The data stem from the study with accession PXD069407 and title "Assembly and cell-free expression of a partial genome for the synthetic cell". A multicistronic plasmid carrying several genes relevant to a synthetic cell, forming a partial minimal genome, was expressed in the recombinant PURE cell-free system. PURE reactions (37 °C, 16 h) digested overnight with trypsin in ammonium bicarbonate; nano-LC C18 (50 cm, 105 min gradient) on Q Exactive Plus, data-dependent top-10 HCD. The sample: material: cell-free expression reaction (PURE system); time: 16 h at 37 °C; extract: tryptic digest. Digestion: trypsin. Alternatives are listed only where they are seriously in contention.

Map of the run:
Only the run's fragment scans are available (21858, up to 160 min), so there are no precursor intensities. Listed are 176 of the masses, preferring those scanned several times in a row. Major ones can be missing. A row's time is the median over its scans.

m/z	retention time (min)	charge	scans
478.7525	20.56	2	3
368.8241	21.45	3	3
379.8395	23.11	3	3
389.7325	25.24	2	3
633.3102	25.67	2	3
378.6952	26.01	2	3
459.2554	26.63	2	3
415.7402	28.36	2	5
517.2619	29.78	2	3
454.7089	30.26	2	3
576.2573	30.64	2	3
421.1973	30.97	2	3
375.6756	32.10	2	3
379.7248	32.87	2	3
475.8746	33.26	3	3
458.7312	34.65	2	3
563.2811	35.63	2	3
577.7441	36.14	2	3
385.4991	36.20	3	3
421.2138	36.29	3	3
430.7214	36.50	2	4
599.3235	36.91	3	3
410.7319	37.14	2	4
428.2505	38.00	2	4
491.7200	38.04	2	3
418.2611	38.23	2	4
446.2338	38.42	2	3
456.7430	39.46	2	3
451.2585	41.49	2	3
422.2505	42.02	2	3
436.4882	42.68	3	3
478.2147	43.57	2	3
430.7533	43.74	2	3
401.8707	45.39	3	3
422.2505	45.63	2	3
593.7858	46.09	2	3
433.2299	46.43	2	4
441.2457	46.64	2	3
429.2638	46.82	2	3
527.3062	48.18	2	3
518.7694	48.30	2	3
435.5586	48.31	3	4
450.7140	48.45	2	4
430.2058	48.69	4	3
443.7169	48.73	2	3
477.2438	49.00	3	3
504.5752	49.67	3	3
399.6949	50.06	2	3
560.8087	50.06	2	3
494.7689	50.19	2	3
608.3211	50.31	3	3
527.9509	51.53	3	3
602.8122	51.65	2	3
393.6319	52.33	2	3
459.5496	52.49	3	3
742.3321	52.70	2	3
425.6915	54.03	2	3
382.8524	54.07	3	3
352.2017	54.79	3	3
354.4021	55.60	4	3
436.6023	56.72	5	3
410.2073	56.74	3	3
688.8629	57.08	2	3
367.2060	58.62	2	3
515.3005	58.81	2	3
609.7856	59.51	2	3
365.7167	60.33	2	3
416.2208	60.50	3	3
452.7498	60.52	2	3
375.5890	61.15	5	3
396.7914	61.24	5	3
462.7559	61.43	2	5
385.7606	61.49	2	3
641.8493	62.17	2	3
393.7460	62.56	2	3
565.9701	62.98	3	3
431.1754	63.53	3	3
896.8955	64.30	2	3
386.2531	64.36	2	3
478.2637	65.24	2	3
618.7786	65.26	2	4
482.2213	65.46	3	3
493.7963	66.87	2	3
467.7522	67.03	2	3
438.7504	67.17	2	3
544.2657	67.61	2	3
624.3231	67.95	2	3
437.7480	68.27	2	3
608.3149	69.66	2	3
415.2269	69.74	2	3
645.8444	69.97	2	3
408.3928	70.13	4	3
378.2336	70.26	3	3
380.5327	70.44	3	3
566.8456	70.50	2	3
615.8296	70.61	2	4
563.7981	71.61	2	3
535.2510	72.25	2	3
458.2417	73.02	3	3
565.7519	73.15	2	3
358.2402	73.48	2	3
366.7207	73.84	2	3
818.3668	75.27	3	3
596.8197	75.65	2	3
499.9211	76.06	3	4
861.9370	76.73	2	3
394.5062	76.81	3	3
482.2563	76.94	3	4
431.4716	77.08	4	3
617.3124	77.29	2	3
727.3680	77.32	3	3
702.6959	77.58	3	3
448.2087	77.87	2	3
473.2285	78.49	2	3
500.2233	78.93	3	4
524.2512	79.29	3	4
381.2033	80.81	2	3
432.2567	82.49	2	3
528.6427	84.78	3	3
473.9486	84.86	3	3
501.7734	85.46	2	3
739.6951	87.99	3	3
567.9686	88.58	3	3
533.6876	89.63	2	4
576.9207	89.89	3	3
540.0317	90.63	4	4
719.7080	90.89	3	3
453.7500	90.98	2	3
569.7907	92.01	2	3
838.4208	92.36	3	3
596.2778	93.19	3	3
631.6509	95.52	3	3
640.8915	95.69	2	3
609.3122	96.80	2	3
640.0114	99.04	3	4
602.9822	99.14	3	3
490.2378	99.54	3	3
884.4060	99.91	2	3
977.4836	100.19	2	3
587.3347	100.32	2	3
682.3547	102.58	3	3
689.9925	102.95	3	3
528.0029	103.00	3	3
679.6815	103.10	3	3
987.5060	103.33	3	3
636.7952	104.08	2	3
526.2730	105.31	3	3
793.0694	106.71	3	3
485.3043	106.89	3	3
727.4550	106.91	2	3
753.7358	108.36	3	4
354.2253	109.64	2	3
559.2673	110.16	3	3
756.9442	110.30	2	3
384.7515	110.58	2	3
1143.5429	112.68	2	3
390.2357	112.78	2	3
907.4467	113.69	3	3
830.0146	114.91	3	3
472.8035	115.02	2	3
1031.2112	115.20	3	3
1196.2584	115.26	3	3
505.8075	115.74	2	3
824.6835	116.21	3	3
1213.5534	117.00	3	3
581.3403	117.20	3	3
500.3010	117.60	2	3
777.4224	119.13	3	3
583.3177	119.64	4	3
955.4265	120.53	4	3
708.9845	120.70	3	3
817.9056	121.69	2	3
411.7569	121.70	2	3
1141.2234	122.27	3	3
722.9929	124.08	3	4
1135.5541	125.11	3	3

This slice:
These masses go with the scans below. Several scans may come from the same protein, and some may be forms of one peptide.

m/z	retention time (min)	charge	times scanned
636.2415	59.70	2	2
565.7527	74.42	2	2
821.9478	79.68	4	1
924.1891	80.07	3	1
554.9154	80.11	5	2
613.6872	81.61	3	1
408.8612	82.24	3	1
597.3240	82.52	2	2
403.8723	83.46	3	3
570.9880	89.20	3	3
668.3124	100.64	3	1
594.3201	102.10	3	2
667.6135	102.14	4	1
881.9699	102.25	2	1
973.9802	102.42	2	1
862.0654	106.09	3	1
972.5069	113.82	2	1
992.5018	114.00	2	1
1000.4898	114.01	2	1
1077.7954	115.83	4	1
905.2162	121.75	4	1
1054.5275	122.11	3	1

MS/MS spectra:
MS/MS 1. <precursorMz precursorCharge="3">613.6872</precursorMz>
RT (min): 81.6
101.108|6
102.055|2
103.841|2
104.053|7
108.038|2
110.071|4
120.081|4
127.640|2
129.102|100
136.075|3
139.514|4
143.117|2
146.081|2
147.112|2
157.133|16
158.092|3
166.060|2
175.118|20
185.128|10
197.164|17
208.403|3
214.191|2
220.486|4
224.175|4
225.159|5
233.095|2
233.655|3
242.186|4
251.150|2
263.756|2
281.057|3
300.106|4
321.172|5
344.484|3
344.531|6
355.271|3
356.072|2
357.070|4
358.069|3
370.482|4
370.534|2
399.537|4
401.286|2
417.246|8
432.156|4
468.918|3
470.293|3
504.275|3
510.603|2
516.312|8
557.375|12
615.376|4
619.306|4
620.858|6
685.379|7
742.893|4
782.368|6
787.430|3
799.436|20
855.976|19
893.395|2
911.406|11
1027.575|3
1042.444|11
Suggested sequence: KLLDEGRAGENVGVLLR, probability 0.99
Source protein: Elongation factor Tu 1 (tufA, P0CE47, Escherichia coli)
Peak labels:
mz,ion
101.108,a1+
102.055,imm. E
158.092,y1-NH3+
175.118,y1+
214.191,a2+
224.175,b2-H2O+
225.159,b2-NH3+
242.186,b2+
355.271,b3+
401.286,y3+
470.293,b4+
557.375,y5+
620.858,y12++
685.379,y13++
742.893,y14++
799.436,y15++
855.976,y16++

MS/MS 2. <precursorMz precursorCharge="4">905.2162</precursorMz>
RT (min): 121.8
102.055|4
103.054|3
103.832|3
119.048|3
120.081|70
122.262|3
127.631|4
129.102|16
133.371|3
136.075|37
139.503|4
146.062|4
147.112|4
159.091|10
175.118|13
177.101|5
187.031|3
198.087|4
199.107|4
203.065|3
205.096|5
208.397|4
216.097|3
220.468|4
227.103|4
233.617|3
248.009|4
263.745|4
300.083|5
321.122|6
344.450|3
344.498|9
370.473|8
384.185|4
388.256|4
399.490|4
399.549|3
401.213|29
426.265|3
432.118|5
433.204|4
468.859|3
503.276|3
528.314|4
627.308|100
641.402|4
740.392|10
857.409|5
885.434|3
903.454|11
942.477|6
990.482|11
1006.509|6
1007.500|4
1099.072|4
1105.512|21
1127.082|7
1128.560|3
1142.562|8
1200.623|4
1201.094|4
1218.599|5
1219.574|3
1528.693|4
Suggested sequence: GSALKALEGDAEWEAKILELAGFLDSYIPEPER, probability 0.90
Source protein: Elongation factor Tu 1 (tufA, P0CE47, Escherichia coli)
Peak labels:
mz,ion
102.055,imm. E
120.081,imm. F
136.075,imm. Y
159.091,imm. W
175.118,y1+
177.101,int GF-CO
198.087,b3-H2O+
199.107,int PE-CO
203.065,int DS
205.096,int GF
216.097,b3+
227.103,int PE
384.185,y3-NH3+
401.213,y3+
433.204,int GFLD
528.314,b6+
627.308,y5+
641.402,b7+
740.392,y6+
885.434,y7-H2O+
903.454,y7+
942.477,b10+
990.482,y8+
1006.509,b19++
1105.512,y9+
1127.082,b22++
1142.562,b12+
1200.623,b23++
1218.599,y10+

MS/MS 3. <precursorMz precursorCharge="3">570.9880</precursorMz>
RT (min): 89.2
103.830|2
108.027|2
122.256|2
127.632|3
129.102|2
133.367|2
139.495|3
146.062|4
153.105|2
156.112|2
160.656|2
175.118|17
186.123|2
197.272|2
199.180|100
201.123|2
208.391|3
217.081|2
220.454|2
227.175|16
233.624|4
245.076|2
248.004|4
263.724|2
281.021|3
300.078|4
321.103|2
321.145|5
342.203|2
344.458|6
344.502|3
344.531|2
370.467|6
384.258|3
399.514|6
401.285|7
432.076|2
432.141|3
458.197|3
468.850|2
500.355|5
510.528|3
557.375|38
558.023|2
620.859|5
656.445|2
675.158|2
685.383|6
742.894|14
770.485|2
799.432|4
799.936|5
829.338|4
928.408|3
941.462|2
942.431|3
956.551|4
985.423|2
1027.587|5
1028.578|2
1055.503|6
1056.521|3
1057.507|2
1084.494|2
Against scan 1, the neutral mass is about 128.10 Da lighter. The peaks in common include scan 1's y1+, y3+, y5+, y12++, y13++, y14++ and y15++. Moved by the same mass: scan 1's b3+ to 227.175 (b2+ here), b4+ to 342.203 (b3+ here).
Suggested sequence: LLDEGRAGENVGVLLR, probability 0.99
Source protein: Elongation factor Tu 1 (tufA, P0CE47, Escherichia coli)
Peak labels:
mz,ion
175.118,y1+
199.180,a2+
217.081,int DE-CO
227.175,b2+
245.076,int DE
342.203,b3+
384.258,y3-NH3+
401.285,y3+
458.197,int DEGR
500.355,y4+
557.375,y5+
620.859,y12++
656.445,y6+
685.383,y13++
742.894,y14++
770.485,y7+
799.432,y15++
799.936,y15++ isotope
941.462,b9+
956.551,y9+
1027.587,y10+
1055.503,b10+

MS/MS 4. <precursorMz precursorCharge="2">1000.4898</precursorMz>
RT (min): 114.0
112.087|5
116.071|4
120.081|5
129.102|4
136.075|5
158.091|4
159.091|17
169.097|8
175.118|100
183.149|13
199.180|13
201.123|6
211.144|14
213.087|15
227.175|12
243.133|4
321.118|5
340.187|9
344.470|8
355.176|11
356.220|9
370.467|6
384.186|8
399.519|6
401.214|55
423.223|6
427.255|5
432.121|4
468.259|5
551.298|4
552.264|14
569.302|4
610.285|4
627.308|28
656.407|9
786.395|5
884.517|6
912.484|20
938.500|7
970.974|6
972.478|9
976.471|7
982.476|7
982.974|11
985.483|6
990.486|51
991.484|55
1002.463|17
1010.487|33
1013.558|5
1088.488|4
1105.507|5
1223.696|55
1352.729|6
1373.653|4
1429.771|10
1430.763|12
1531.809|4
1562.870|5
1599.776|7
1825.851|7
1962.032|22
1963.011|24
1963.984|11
Suggested sequence: ILELAGFLDSYIPEPER and a calcium ion in place of two protons (+37.947 Da), position not fixed by the fragments, probability 0.40 or other, probability 0.60
Source protein: Elongation factor Tu 1 (tufA, P0CE47, Escherichia coli), if the peptide is right
Peak labels:
mz,ion
112.087,imm. R-NH3
120.081,imm. F
136.075,imm. Y
158.091,y1-NH3+
175.118,y1+
183.149,int IP-CO
199.180,a2+
211.144,int IP
227.175,b2+
340.187,int IPE
384.186,y3-NH3+
401.214,y3+
610.285,y5-NH3+
627.308,y5+
972.478,y8-H2O+
990.486,y8+
991.484,precursor-H2O++
1010.487,b9+
1088.488,y9-NH3+
1105.507,y9+
1373.653,b12+
1599.776,b14+
1825.851,b16+

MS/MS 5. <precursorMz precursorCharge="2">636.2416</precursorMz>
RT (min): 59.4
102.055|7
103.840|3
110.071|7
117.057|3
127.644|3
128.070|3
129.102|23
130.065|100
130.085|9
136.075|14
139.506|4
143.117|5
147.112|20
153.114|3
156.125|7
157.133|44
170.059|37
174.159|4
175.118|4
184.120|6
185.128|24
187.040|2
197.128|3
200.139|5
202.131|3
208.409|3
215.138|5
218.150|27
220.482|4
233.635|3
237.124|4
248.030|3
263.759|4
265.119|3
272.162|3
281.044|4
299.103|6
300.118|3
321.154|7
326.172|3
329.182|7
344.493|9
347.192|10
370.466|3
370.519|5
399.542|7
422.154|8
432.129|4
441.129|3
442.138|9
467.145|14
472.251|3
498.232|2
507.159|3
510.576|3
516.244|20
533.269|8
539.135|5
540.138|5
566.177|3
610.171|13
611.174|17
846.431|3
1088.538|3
Suggested sequence: ALEGDAEWEAK with an iron(III) ion in place of three protons (+52.911 Da) (unlocalised), probability 0.90
Source protein: Elongation factor Tu 1 (tufA, P0CE47, Escherichia coli)
Peak labels:
mz,ion
102.055,imm. E
129.102,y1-H2O+
130.085,y1-NH3+
147.112,y1+
157.133,a2+
185.128,b2+
200.139,y2-H2O+
218.150,y2+
329.182,y3-H2O+
347.192,y3+
516.244,y4-NH3+
533.269,y4+
539.135,b5+
610.171,b6+

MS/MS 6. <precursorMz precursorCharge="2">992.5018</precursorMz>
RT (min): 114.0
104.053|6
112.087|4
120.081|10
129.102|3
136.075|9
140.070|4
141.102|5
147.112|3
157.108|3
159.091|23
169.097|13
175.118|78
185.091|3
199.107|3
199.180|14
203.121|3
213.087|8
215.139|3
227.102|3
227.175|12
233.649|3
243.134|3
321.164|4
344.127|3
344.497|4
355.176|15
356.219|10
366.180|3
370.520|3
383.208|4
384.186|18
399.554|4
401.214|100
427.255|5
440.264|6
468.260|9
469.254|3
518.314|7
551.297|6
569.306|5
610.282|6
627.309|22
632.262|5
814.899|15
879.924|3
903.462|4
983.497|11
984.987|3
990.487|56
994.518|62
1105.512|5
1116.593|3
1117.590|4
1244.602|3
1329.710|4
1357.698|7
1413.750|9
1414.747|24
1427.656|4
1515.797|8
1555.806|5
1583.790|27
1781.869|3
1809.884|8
Suggested sequence: none found

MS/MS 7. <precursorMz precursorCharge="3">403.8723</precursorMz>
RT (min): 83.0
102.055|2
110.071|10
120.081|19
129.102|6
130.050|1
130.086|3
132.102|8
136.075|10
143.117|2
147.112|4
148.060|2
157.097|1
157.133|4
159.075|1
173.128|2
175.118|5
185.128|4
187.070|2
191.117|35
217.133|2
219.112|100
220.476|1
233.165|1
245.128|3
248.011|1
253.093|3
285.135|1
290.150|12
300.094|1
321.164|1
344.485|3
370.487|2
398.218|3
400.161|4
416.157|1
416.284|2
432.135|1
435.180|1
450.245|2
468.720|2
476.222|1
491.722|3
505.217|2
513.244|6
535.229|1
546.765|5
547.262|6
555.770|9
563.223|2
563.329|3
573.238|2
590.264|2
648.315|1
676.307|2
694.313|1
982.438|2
Suggested sequence: VGEEVEIVGIK with a calcium ion in place of two protons (+37.947 Da) (unlocalised), probability 0.35 or other, probability 0.65
Source protein: Elongation factor Tu 1 (tufA, P0CE47, Escherichia coli), if the peptide is right
Peak labels:
mz,ion
102.055,imm. E
129.102,a2+
130.086,y1-NH3+
147.112,y1+
157.097,b2+
416.284,y4+
546.765,y10-H2O++
547.262,y10-NH3++
555.770,y10++

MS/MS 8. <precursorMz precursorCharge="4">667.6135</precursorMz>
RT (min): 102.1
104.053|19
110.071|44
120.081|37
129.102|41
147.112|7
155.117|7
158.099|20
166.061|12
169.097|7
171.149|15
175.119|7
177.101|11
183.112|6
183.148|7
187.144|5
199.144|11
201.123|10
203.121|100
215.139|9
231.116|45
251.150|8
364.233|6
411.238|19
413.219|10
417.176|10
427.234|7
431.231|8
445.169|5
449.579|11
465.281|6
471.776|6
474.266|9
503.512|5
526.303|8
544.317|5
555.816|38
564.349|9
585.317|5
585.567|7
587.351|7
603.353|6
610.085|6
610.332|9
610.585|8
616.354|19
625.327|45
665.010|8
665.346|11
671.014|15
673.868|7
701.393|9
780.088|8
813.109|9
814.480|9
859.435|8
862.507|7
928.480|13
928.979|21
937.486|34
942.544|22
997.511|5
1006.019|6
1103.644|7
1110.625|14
Suggested sequence: MVVTLIHPIAMDDGLRFAIREGGR, probability 0.90
Source protein: Elongation factor Tu 1 (tufA, P0CE47, Escherichia coli)
Peak labels:
mz,ion
104.053,imm. M
110.071,imm. H
120.081,imm. F
171.149,int VV-CO
175.119,y1+
183.112,int VT-H2O
187.144,int TL-CO
199.144,int VV
201.123,int VT
203.121,a2+
215.139,int TL
231.116,b2+
251.150,int IH
364.233,int LIH
411.238,y11+++
413.219,b4-H2O+
431.231,b4+
449.579,y12+++
465.281,int TLIH
526.303,b5-H2O+
544.317,b5+
585.317,y21++++
585.567,y21++++ isotope
610.085,y22++++
610.332,y22++++ isotope
610.585,y22++++ 2nd isotope
616.354,y11++
625.327,y17+++
671.014,y18+++
673.868,y12++
780.088,y21+++
813.109,y22+++
928.480,y17-H2O++
928.979,y17-NH3++
937.486,y17++
997.511,y18-NH3++
1006.019,y18++

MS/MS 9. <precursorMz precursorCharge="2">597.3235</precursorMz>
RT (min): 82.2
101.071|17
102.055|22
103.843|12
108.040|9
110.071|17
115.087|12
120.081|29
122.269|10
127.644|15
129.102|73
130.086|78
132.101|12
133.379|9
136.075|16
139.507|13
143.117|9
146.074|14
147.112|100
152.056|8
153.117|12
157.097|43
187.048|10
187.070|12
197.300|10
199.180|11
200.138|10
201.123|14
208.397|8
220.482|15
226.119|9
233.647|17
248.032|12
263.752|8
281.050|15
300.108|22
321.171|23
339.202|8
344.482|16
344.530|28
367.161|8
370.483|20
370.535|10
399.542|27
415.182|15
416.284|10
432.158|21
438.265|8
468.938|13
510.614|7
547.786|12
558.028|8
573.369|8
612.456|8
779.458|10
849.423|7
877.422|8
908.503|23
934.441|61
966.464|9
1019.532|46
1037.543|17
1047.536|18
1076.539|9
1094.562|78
Suggested sequence: VGEEVEIVGIK + a sodium ion in place of a proton (+21.982 Da) (site open), probability 0.90
Source protein: Elongation factor Tu 1 (tufA, P0CE47, Escherichia coli)
Peak labels:
mz,ion
102.055,imm. E
129.102,a2+
130.086,y1-NH3+
147.112,y1+
157.097,b2+
187.070,int GE
415.182,b4+
416.284,y4+
547.786,y10++
779.458,y7+
849.423,a8+
877.422,b8+
908.503,y8+
934.441,b9+
1019.532,y9-H2O+
1037.543,y9+
1047.536,b10+
1094.562,y10+

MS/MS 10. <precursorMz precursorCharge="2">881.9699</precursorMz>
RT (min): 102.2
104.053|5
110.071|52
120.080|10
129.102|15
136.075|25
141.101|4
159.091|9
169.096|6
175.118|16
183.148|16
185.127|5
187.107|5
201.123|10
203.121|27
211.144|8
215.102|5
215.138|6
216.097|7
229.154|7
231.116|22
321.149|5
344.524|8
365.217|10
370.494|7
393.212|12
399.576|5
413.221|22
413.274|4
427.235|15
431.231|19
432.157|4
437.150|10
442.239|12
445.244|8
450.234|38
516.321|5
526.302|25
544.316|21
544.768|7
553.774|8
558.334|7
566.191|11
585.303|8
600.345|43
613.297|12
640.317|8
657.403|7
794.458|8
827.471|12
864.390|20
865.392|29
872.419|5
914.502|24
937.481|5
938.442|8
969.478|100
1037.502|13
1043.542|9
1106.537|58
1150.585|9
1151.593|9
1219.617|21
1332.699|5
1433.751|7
Against scan 8, this peptide measures about 904.50 Da lighter. Recurring here: that scan's b2+, b4+, b5+ and y1+. Moved by the same mass, divided by the ion's charge: that scan's y18++ to 553.774 (y10++ here).
Suggested sequence: MVVTLIHPIAMDD(-18.01)GLR, probability 0.85 or other, probability 0.15
Source protein: Elongation factor Tu 1 (tufA, P0CE47, Escherichia coli)
Peak labels:
mz,ion
104.053,imm. M
110.071,imm. H
175.118,y1+
183.148,int PI-CO
185.127,int IA
201.123,int VT
203.121,a2+
211.144,int PI
215.138,int TL
231.116,b2+
413.221,b4-H2O+
413.274,int VVTL
431.231,b4+
442.239,y4+
516.321,a5+
526.302,b5-H2O+
544.316,b5+
544.768,y10-H2O++
553.774,y10++
657.403,b6+
794.458,b7+
872.419,y8+
969.478,y9+
1106.537,y10+
1219.617,y11+
1332.699,y12+
1433.751,y13+

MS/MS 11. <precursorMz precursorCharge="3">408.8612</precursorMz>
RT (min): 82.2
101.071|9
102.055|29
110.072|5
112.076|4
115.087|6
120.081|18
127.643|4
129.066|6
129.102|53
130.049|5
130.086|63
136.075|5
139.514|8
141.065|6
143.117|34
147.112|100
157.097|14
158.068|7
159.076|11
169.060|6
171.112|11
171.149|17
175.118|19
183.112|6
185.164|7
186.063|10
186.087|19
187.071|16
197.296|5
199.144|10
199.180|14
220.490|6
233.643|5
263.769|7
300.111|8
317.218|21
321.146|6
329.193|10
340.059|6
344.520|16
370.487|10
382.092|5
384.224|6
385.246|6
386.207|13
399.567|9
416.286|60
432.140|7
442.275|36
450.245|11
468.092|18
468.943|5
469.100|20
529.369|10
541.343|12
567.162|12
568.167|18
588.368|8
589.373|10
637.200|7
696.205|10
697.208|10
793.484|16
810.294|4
Compared with scan 9, the neutral mass is about 30.93 Da heavier. Shared peaks include scan 9's b2+, y1+ and y4+.
Suggested sequence: VGEEVEIVGIK plus an iron(III) ion in place of three protons (+52.911 Da), site not determined, probability 0.90
Source protein: Elongation factor Tu 1 (tufA, P0CE47, Escherichia coli)
Peak labels:
mz,ion
102.055,imm. E
129.102,a2+
130.086,y1-NH3+
147.112,y1+
157.097,b2+
317.218,y3+
416.286,y4+
468.092,b4+
529.369,y5+
567.162,b5+
696.205,b6+

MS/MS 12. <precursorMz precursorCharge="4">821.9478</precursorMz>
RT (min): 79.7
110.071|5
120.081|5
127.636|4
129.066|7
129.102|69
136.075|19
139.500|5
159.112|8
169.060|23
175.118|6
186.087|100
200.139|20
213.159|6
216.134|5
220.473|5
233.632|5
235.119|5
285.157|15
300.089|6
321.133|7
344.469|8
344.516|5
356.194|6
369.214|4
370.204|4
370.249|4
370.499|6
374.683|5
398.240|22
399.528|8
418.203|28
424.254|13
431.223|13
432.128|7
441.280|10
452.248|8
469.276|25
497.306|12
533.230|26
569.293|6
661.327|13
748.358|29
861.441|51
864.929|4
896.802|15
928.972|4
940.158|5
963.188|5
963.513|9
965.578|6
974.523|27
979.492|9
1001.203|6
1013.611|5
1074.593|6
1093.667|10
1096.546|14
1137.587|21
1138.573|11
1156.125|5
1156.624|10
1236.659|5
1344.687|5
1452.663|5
Suggested sequence: GQVLAKPGTIKPHTKFESEVYILSKDEGGR, probability 0.99
Source protein: Elongation factor Tu 1 (tufA, P0CE47, Escherichia coli)
Peak labels:
mz,ion
110.071,imm. H
120.081,imm. F
136.075,imm. Y
169.060,b2-NH3+
175.118,y1+
186.087,b2+
200.139,int AK
213.159,int VL
216.134,int SK
235.119,int PH
285.157,b3+
369.214,int PGTI
374.683,y7++
398.240,b4+
418.203,y4+
431.223,y8++
441.280,a5+
452.248,b5-NH3+
469.276,b5+
497.306,int PGTIK
533.230,y5+
569.293,y10++
661.327,y6+
748.358,y7+
861.441,y8+
864.929,y15++
896.802,y24+++
928.972,y16++
963.188,y26+++
965.578,b10+
974.523,y9+
979.492,y17++
1074.593,b20++
1093.667,b11+
1096.546,y19++
1137.587,y10+
1156.125,b21++
1156.624,b21++ isotope
1236.659,y11+
1344.687,y24++

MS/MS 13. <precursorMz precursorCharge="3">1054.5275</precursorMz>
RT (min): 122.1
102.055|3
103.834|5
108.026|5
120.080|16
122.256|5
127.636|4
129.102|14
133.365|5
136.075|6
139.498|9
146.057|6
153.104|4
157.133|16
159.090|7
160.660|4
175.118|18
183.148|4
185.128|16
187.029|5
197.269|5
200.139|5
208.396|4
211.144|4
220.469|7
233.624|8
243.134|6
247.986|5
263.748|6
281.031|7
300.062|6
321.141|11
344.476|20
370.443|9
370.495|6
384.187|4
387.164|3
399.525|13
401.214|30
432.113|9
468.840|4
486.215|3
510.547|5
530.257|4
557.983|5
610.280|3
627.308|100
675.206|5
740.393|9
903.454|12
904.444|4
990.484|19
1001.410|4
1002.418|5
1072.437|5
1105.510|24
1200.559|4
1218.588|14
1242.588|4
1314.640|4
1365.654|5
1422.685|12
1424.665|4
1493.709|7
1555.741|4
Relative to scan 2, the neutral mass is about 456.28 Da lighter. The peaks in common include that scan's y1+, y3+, y5+, y6+, y7+, y8+, y9+ and y10+. Shifted by that mass: scan 2's b7+ to 185.128 (b2+ here).
Suggested sequence: ALEGDAEWEAKILELAGFLDSYIPEPER, probability 0.99
Source protein: Elongation factor Tu 1 (tufA, P0CE47, Escherichia coli)
Peak labels:
mz,ion
102.055,imm. E
120.080,imm. F
136.075,imm. Y
157.133,a2+
159.090,imm. W
175.118,y1+
183.148,int IP-CO
185.128,b2+
200.139,int AK
211.144,int IP
243.134,int LE
384.187,y3-NH3+
387.164,int AEW
401.214,y3+
486.215,b5+
530.257,y4+
610.280,y5-NH3+
627.308,y5+
740.393,y6+
903.454,y7+
990.484,y8+
1001.410,b9+
1002.418,b9+ isotope
1072.437,b10+
1105.510,y9+
1200.559,b11+
1218.588,y10+
1365.654,y11+
1422.685,y12+
1493.709,y13+
1555.741,b14+

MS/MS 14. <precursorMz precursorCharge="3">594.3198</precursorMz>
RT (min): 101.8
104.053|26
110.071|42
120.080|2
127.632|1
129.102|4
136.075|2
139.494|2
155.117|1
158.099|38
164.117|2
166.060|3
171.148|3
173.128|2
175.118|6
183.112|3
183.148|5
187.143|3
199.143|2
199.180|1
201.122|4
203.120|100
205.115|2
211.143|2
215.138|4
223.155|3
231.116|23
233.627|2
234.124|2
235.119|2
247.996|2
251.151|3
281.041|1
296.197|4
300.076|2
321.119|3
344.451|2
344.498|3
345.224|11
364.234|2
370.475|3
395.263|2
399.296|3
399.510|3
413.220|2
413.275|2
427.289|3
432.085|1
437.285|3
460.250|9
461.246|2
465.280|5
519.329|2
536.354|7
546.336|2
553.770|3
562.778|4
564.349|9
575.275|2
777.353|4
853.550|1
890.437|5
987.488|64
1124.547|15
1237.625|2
Compared with scan 10, the neutral mass is about 18.01 Da heavier. Shared peaks include that scan's b2+ and y1+. Moved by the same mass, divided by the ion's charge: scan 10's y4+ to 460.250, y8+ to 890.437, y9+ to 987.488, y10+ to 1124.547, y10++ to 562.778.
Suggested sequence: MVVTLIHPIAMDDGLR, probability 0.99
Source protein: Elongation factor Tu 1 (tufA, P0CE47, Escherichia coli)
Peak labels:
mz,ion
104.053,imm. M
110.071,imm. H
171.148,int VV-CO
173.128,int VT-CO
175.118,y1+
183.112,int VT-H2O
183.148,int PI-CO
187.143,int TL-CO
199.143,int VV
201.122,int VT
203.120,a2+
211.143,int PI
215.138,int TL
223.155,int IH-CO
231.116,b2+
235.119,int HP
251.151,int IH
345.224,y3+
364.234,int LIH
413.220,b4-H2O+
413.275,int VVTL
427.289,int VTLI
460.250,y4+
465.280,int TLIH
553.770,y10-H2O++
562.778,y10++
575.275,y5+
777.353,y7+
890.437,y8+
987.488,y9+
1124.547,y10+
1237.625,y11+

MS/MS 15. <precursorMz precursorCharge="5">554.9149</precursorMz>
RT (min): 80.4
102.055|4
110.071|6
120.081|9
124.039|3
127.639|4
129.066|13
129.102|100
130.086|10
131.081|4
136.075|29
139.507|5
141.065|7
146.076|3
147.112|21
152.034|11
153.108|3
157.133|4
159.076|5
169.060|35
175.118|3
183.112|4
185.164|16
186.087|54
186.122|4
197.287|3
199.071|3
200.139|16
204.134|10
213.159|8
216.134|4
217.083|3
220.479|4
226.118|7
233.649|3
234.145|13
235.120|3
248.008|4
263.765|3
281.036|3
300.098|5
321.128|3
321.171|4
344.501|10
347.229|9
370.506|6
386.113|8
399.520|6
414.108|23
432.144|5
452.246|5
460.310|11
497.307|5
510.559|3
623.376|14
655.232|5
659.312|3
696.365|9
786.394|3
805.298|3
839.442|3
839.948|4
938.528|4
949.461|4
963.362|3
Compared with scan 12, this peptide measures about 514.22 Da lighter. The peaks in common include that scan's b2+. Moved by the same mass, divided by the ion's charge: that scan's y9+ to 460.310 (y4+ here), y10+ to 623.376 (y5+ here), y19++ to 839.442 (y14++ here).
Suggested sequence: GQVLAKPGTIKPHTKFESEVYILSK, probability 0.90
Source protein: Elongation factor Tu 1 (tufA, P0CE47, Escherichia coli)
Peak labels:
mz,ion
102.055,imm. E
110.071,imm. H
120.081,imm. F
129.102,y1-H2O+
130.086,y1-NH3+
136.075,imm. Y
147.112,y1+
169.060,b2-NH3+
186.087,b2+
216.134,y2-H2O+
234.145,y2+
347.229,y3+
452.246,b5-NH3+
460.310,y4+
497.307,int PGTIK
623.376,y5+
839.442,y14++
839.948,y14++ isotope
938.528,y8+

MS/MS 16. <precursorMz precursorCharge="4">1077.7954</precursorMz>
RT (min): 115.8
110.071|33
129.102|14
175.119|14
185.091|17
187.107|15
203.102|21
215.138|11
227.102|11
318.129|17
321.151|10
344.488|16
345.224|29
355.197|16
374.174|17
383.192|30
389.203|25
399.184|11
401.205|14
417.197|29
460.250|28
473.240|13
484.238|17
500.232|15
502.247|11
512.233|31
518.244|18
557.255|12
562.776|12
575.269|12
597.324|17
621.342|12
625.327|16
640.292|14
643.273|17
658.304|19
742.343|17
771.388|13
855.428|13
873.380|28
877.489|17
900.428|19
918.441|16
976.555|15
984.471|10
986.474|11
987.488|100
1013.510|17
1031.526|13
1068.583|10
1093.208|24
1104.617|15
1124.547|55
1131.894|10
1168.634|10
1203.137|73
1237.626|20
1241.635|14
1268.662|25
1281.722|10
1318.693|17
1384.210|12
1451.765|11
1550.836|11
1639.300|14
Compared with scan 14, this peptide measures about 2527.21 Da heavier. Recurring here: scan 14's y1+, y3+, y4+, y9+, y10+, y10++ and y11+.
Suggested sequence: TTDVTGTIELPEGVEMVMPGDNIKMVVTLIHPIAMDDGLR, probability 0.90
Source protein: Elongation factor Tu 1 (tufA, P0CE47, Escherichia coli)
Peak labels:
mz,ion
110.071,imm. H
175.119,y1+
185.091,b2-H2O+
203.102,b2+
215.138,int TI
227.102,int PE
318.129,b3+
345.224,y3+
383.192,int PEGV
389.203,a4+
399.184,b4-H2O+
401.205,int GTIE
417.197,b4+
460.250,y4+
500.232,b5-H2O+
512.233,int PEGVE
518.244,b5+
557.255,b6-H2O+
562.776,y10++
575.269,b6+
625.327,int PGDNIK
643.273,int PEGVEM
658.304,b7-H2O+
771.388,b8-H2O+
900.428,b9-H2O+
918.441,b9+
987.488,y9+
1013.510,b10-H2O+
1031.526,b10+
1068.583,y19++
1093.208,y30+++
1124.547,y10+
1203.137,y22++
1237.626,y11+
1268.662,y23++
1451.765,y13+
1550.836,y14+

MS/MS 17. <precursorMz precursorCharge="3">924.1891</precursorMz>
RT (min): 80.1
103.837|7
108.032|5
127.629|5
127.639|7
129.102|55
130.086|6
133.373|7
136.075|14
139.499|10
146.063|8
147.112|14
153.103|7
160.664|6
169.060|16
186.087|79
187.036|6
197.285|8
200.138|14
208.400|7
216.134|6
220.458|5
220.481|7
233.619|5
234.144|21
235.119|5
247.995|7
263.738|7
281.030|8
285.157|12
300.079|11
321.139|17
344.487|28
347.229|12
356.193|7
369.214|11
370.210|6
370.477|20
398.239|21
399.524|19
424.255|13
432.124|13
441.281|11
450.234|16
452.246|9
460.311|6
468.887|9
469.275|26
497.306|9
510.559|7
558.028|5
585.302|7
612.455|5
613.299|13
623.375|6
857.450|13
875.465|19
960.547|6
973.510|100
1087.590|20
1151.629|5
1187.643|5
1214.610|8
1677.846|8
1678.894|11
The same neutral mass as scan 15, in a different charge state and at about the same time. Recurring here: scan 15's b2+, y1+, y2+, y3+, y4+ and y5+.
Suggested sequence: GQVLAKPGTIKPHTKFESEVYILSK, probability 0.99
Source protein: Elongation factor Tu 1 (tufA, P0CE47, Escherichia coli)
Peak labels:
mz,ion
129.102,y1-H2O+
130.086,y1-NH3+
136.075,imm. Y
147.112,y1+
169.060,b2-NH3+
186.087,b2+
216.134,y2-H2O+
234.144,y2+
285.157,b3+
347.229,y3+
369.214,int PGTI
398.239,b4+
441.281,a5+
452.246,b5-NH3+
460.311,y4+
469.275,b5+
497.306,int PGTIK
623.375,y5+
960.547,b18++
1087.590,y19++
1151.629,y20++

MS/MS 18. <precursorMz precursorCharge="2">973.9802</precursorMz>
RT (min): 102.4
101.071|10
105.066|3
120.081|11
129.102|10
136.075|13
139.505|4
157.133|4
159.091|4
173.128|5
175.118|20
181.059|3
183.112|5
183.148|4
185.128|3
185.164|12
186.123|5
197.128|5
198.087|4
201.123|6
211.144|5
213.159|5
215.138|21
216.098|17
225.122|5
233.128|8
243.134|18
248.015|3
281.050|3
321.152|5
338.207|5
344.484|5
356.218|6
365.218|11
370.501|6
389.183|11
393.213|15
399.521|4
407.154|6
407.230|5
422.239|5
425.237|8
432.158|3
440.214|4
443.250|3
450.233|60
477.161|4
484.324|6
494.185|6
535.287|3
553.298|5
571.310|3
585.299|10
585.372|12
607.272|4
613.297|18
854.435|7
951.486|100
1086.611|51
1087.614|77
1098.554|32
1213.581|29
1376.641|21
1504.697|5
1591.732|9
Suggested sequence: ELLSQYDFPGD(-18.01)DTPIVR, probability 0.45 or ELLSQYDFPGDD(-18.01)TPIVR, probability 0.45
The site of the modification is ambiguous.
Source protein: Elongation factor Tu 1 (tufA, P0CE47, Escherichia coli)
Peak labels (best match):
mz,ion
101.071,imm. Q
120.081,imm. F
136.075,imm. Y
173.128,int LS-CO
175.118,y1+
183.112,int LS-H2O
183.148,int PI-CO
185.164,int IV-CO
198.087,int SQ-H2O
201.123,int LS
211.144,int PI
213.159,int IV
215.138,a2+
216.098,int SQ
225.122,b2-H2O+
243.134,b2+
338.207,b3-H2O+
356.218,b3+
407.154,int QYD
425.237,b4-H2O+
443.250,b4+
484.324,y4+
494.185,int SQYD
553.298,b5-H2O+
571.310,b5+
585.372,y5+
854.435,y8+
951.486,y9+
1098.554,y10+
1213.581,y11+
1376.641,y12+
1504.697,y13+
1591.732,y14+

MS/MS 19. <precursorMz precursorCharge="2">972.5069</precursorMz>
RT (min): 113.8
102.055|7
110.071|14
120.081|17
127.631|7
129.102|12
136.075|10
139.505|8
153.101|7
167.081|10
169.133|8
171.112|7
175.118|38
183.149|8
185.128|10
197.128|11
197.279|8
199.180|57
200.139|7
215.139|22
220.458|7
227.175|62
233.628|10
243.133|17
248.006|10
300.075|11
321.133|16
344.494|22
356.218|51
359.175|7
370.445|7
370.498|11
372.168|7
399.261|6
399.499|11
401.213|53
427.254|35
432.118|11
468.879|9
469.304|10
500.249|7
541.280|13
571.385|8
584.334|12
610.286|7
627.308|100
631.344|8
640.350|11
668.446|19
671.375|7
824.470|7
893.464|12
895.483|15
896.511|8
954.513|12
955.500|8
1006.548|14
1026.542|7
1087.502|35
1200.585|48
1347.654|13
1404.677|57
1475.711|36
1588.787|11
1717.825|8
Relative to scan 13, the neutral mass is about 1217.56 Da lighter. Shared peaks include scan 13's y1+, y3+ and y5+.
Suggested sequence: ILELAGFLD(-18.01)SYIPEPER, probability 0.80 or ILELAGFLDS(-18.01)YIPEPER, probability 0.05 or other, probability 0.15
The site of the modification is ambiguous.
Source protein: Elongation factor Tu 1 (tufA, P0CE47, Escherichia coli)
Peak labels (best match):
mz,ion
102.055,imm. E
120.081,imm. F
136.075,imm. Y
175.118,y1+
185.128,int LA
199.180,a2+
215.139,int LE-CO
227.175,b2+
243.133,int LE
356.218,b3+
401.213,y3+
427.254,int LELA
469.304,b4+
610.286,y5-NH3+
627.308,y5+
1087.502,y9+
1200.585,y10+
1347.654,y11+
1404.677,y12+
1475.711,y13+
1588.787,y14+
1717.825,y15+

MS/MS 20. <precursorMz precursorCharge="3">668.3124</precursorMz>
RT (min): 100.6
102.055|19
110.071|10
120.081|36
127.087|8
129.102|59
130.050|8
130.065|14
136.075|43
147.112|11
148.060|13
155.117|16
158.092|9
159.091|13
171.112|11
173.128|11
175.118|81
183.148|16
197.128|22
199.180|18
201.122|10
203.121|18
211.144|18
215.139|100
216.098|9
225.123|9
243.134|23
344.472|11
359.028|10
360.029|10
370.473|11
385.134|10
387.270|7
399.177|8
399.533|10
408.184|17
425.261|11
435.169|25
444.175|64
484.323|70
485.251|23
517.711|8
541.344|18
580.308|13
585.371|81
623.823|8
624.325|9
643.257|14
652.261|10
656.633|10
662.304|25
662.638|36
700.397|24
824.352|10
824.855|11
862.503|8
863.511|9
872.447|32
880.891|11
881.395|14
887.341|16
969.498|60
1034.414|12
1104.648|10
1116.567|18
Suggested sequence: ELLSQYDFPGDDTPIVR plus a potassium ion in place of a proton (+37.956 Da), site not determined, probability 0.90
Source protein: Elongation factor Tu 1 (tufA, P0CE47, Escherichia coli)
Peak labels:
mz,ion
102.055,a1+
120.081,imm. F
136.075,imm. Y
158.092,y1-NH3+
173.128,int LS-CO
175.118,y1+
183.148,int PI-CO
201.122,int LS
211.144,int PI
215.139,a2+
216.098,int SQ
225.123,b2-H2O+
243.134,b2+
385.134,int PGDD
387.270,y3+
484.323,y4+
485.251,y9++
585.371,y5+
662.304,precursor-H2O+++
662.638,precursor-NH3+++
700.397,y6+
824.352,y14++
824.855,y14++ isotope
872.447,y8+
880.891,y15++
881.395,y15++ isotope
887.341,b7+
969.498,y9+
1034.414,b8+
1116.567,y10+

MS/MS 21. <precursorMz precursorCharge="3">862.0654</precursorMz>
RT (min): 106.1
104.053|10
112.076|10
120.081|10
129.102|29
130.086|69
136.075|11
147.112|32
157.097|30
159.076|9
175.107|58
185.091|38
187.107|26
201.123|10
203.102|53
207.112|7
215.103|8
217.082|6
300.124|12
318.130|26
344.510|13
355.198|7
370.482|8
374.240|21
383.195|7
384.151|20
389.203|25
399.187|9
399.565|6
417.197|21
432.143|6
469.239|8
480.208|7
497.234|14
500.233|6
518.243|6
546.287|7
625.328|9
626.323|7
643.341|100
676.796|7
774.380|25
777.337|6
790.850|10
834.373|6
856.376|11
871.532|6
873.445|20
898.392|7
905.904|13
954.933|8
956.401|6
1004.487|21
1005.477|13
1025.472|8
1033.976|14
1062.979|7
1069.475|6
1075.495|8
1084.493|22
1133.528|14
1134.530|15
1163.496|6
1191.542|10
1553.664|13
Relative to scan 16, this peptide measures about 1723.98 Da lighter. Shared peaks include that scan's b2+, b3+, b4+ and b5+.
Suggested sequence: TTDVTGTIELPEGVEMVMPGDNIK, carrying a calcium ion in place of two protons (+37.947 Da) at an undetermined site, probability 0.90
Source protein: Elongation factor Tu 1 (tufA, P0CE47, Escherichia coli)
Peak labels:
mz,ion
104.053,imm. M
129.102,y1-H2O+
130.086,y1-NH3+
147.112,y1+
157.097,int GV
159.076,int TG
175.107,a2+
185.091,b2-H2O+
187.107,int DV-CO
201.123,int VT
203.102,b2+
215.103,int DV
217.082,int TD
300.124,b3-H2O+
318.130,b3+
374.240,y3+
384.151,int PGDN
389.203,a4+
399.187,b4-H2O+
417.197,b4+
497.234,int PGDNI
500.233,b5-H2O+
518.243,b5+
546.287,y5+
625.328,y6-H2O+
626.323,y6-NH3+
643.341,y6+
774.380,y7+
856.376,precursor-NH3+++
873.445,y8+
898.392,y16++
954.933,y17++
956.401,b9+
1004.487,y9+
1005.477,y18++
1025.472,y19-NH3++
1033.976,y19++
1069.475,b10+
1075.495,y20-H2O++
1084.493,y20++
1133.528,y10+
1134.530,y10+ isotope
1191.542,y22++

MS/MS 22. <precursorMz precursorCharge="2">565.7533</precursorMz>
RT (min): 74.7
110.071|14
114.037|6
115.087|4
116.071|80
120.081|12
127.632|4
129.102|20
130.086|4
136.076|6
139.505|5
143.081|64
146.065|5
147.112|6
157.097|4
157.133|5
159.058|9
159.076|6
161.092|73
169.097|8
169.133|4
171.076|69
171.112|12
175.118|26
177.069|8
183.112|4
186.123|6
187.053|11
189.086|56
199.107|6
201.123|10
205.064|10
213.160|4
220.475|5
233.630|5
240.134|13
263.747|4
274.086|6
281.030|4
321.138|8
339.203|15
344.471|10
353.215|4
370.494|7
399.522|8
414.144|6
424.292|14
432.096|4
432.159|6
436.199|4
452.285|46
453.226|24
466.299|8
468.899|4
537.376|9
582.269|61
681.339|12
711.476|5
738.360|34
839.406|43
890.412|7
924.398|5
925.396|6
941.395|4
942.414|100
Suggested sequence: STCTGVEMFR, probability 0.99
Source protein: Elongation factor Tu 1 (tufA, P0CE47, Escherichia coli)
Peak labels:
mz,ion
120.081,imm. F
129.102,int GV-CO
157.097,int GV
159.076,int TG
161.092,a2+
171.076,b2-H2O+
175.118,y1+
177.069,int TC-CO
187.053,int TC-H2O
189.086,b2+
205.064,int TC
274.086,b3-H2O+
432.159,b5-H2O+
436.199,y3-NH3+
453.226,y3+
582.269,y4+
681.339,y5+
738.360,y6+
839.406,y7+
924.398,y8-H2O+
925.396,y8-NH3+
942.414,y8+

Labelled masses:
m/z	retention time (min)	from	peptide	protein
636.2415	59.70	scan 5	ALEGDAEWEAK and an iron(III) ion in place of three protons (+52.911 Da), position not fixed by the fragments	tufA
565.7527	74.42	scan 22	STCTGVEMFR	tufA
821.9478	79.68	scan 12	GQVLAKPGTIKPHTKFESEVYILSKDEGGR	tufA
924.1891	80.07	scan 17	GQVLAKPGTIKPHTKFESEVYILSK	tufA
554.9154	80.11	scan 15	GQVLAKPGTIKPHTKFESEVYILSK	tufA
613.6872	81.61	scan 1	KLLDEGRAGENVGVLLR	tufA
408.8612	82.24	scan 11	VGEEVEIVGIK with an iron(III) ion in place of three protons (+52.911 Da) (unlocalised)	tufA
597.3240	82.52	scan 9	VGEEVEIVGIK plus a sodium ion in place of a proton (+21.982 Da), site not determined	tufA
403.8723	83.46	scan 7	VGEEVEIVGIK plus a calcium ion in place of two protons (+37.947 Da), site not determined (only a guess)	tufA, if the peptide is right
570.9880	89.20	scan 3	LLDEGRAGENVGVLLR	tufA
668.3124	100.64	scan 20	ELLSQYDFPGDDTPIVR plus a potassium ion in place of a proton (+37.956 Da), site not determined	tufA
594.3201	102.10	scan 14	MVVTLIHPIAMDDGLR	tufA
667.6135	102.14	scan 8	MVVTLIHPIAMDDGLRFAIREGGR	tufA
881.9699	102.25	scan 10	MVVTLIHPIAMDD(-18.01)GLR	tufA
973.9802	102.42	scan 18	ELLSQYDFPGD(-18.01)DTPIVR (site uncertain)	tufA
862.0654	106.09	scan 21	TTDVTGTIELPEGVEMVMPGDNIK plus a calcium ion in place of two protons (+37.947 Da), site not determined	tufA
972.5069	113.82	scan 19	ILELAGFLD(-18.01)SYIPEPER (site uncertain)	tufA
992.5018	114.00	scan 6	unknown	-
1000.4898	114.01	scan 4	ILELAGFLDSYIPEPER + a calcium ion in place of two protons (+37.947 Da) (site open) (only a guess)	tufA, if the peptide is right
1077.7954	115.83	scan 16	TTDVTGTIELPEGVEMVMPGDNIKMVVTLIHPIAMDDGLR	tufA
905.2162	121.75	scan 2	GSALKALEGDAEWEAKILELAGFLDSYIPEPER	tufA
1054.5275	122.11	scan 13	ALEGDAEWEAKILELAGFLDSYIPEPER	tufA

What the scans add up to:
- Scans 1, 2, 3, 5, 8, 9, 10, 11, 12, 13, 14, 15, 16, 17, 18, 19, 20, 21 and 22: 15 peptides of Elongation factor Tu 1 (tufA, P0CE47, Escherichia coli). These scans cover residues 156-205, 239-249, 254-280, 290-319 and 335-382 of its 394 residues. Scans 4 and 7 may belong here too.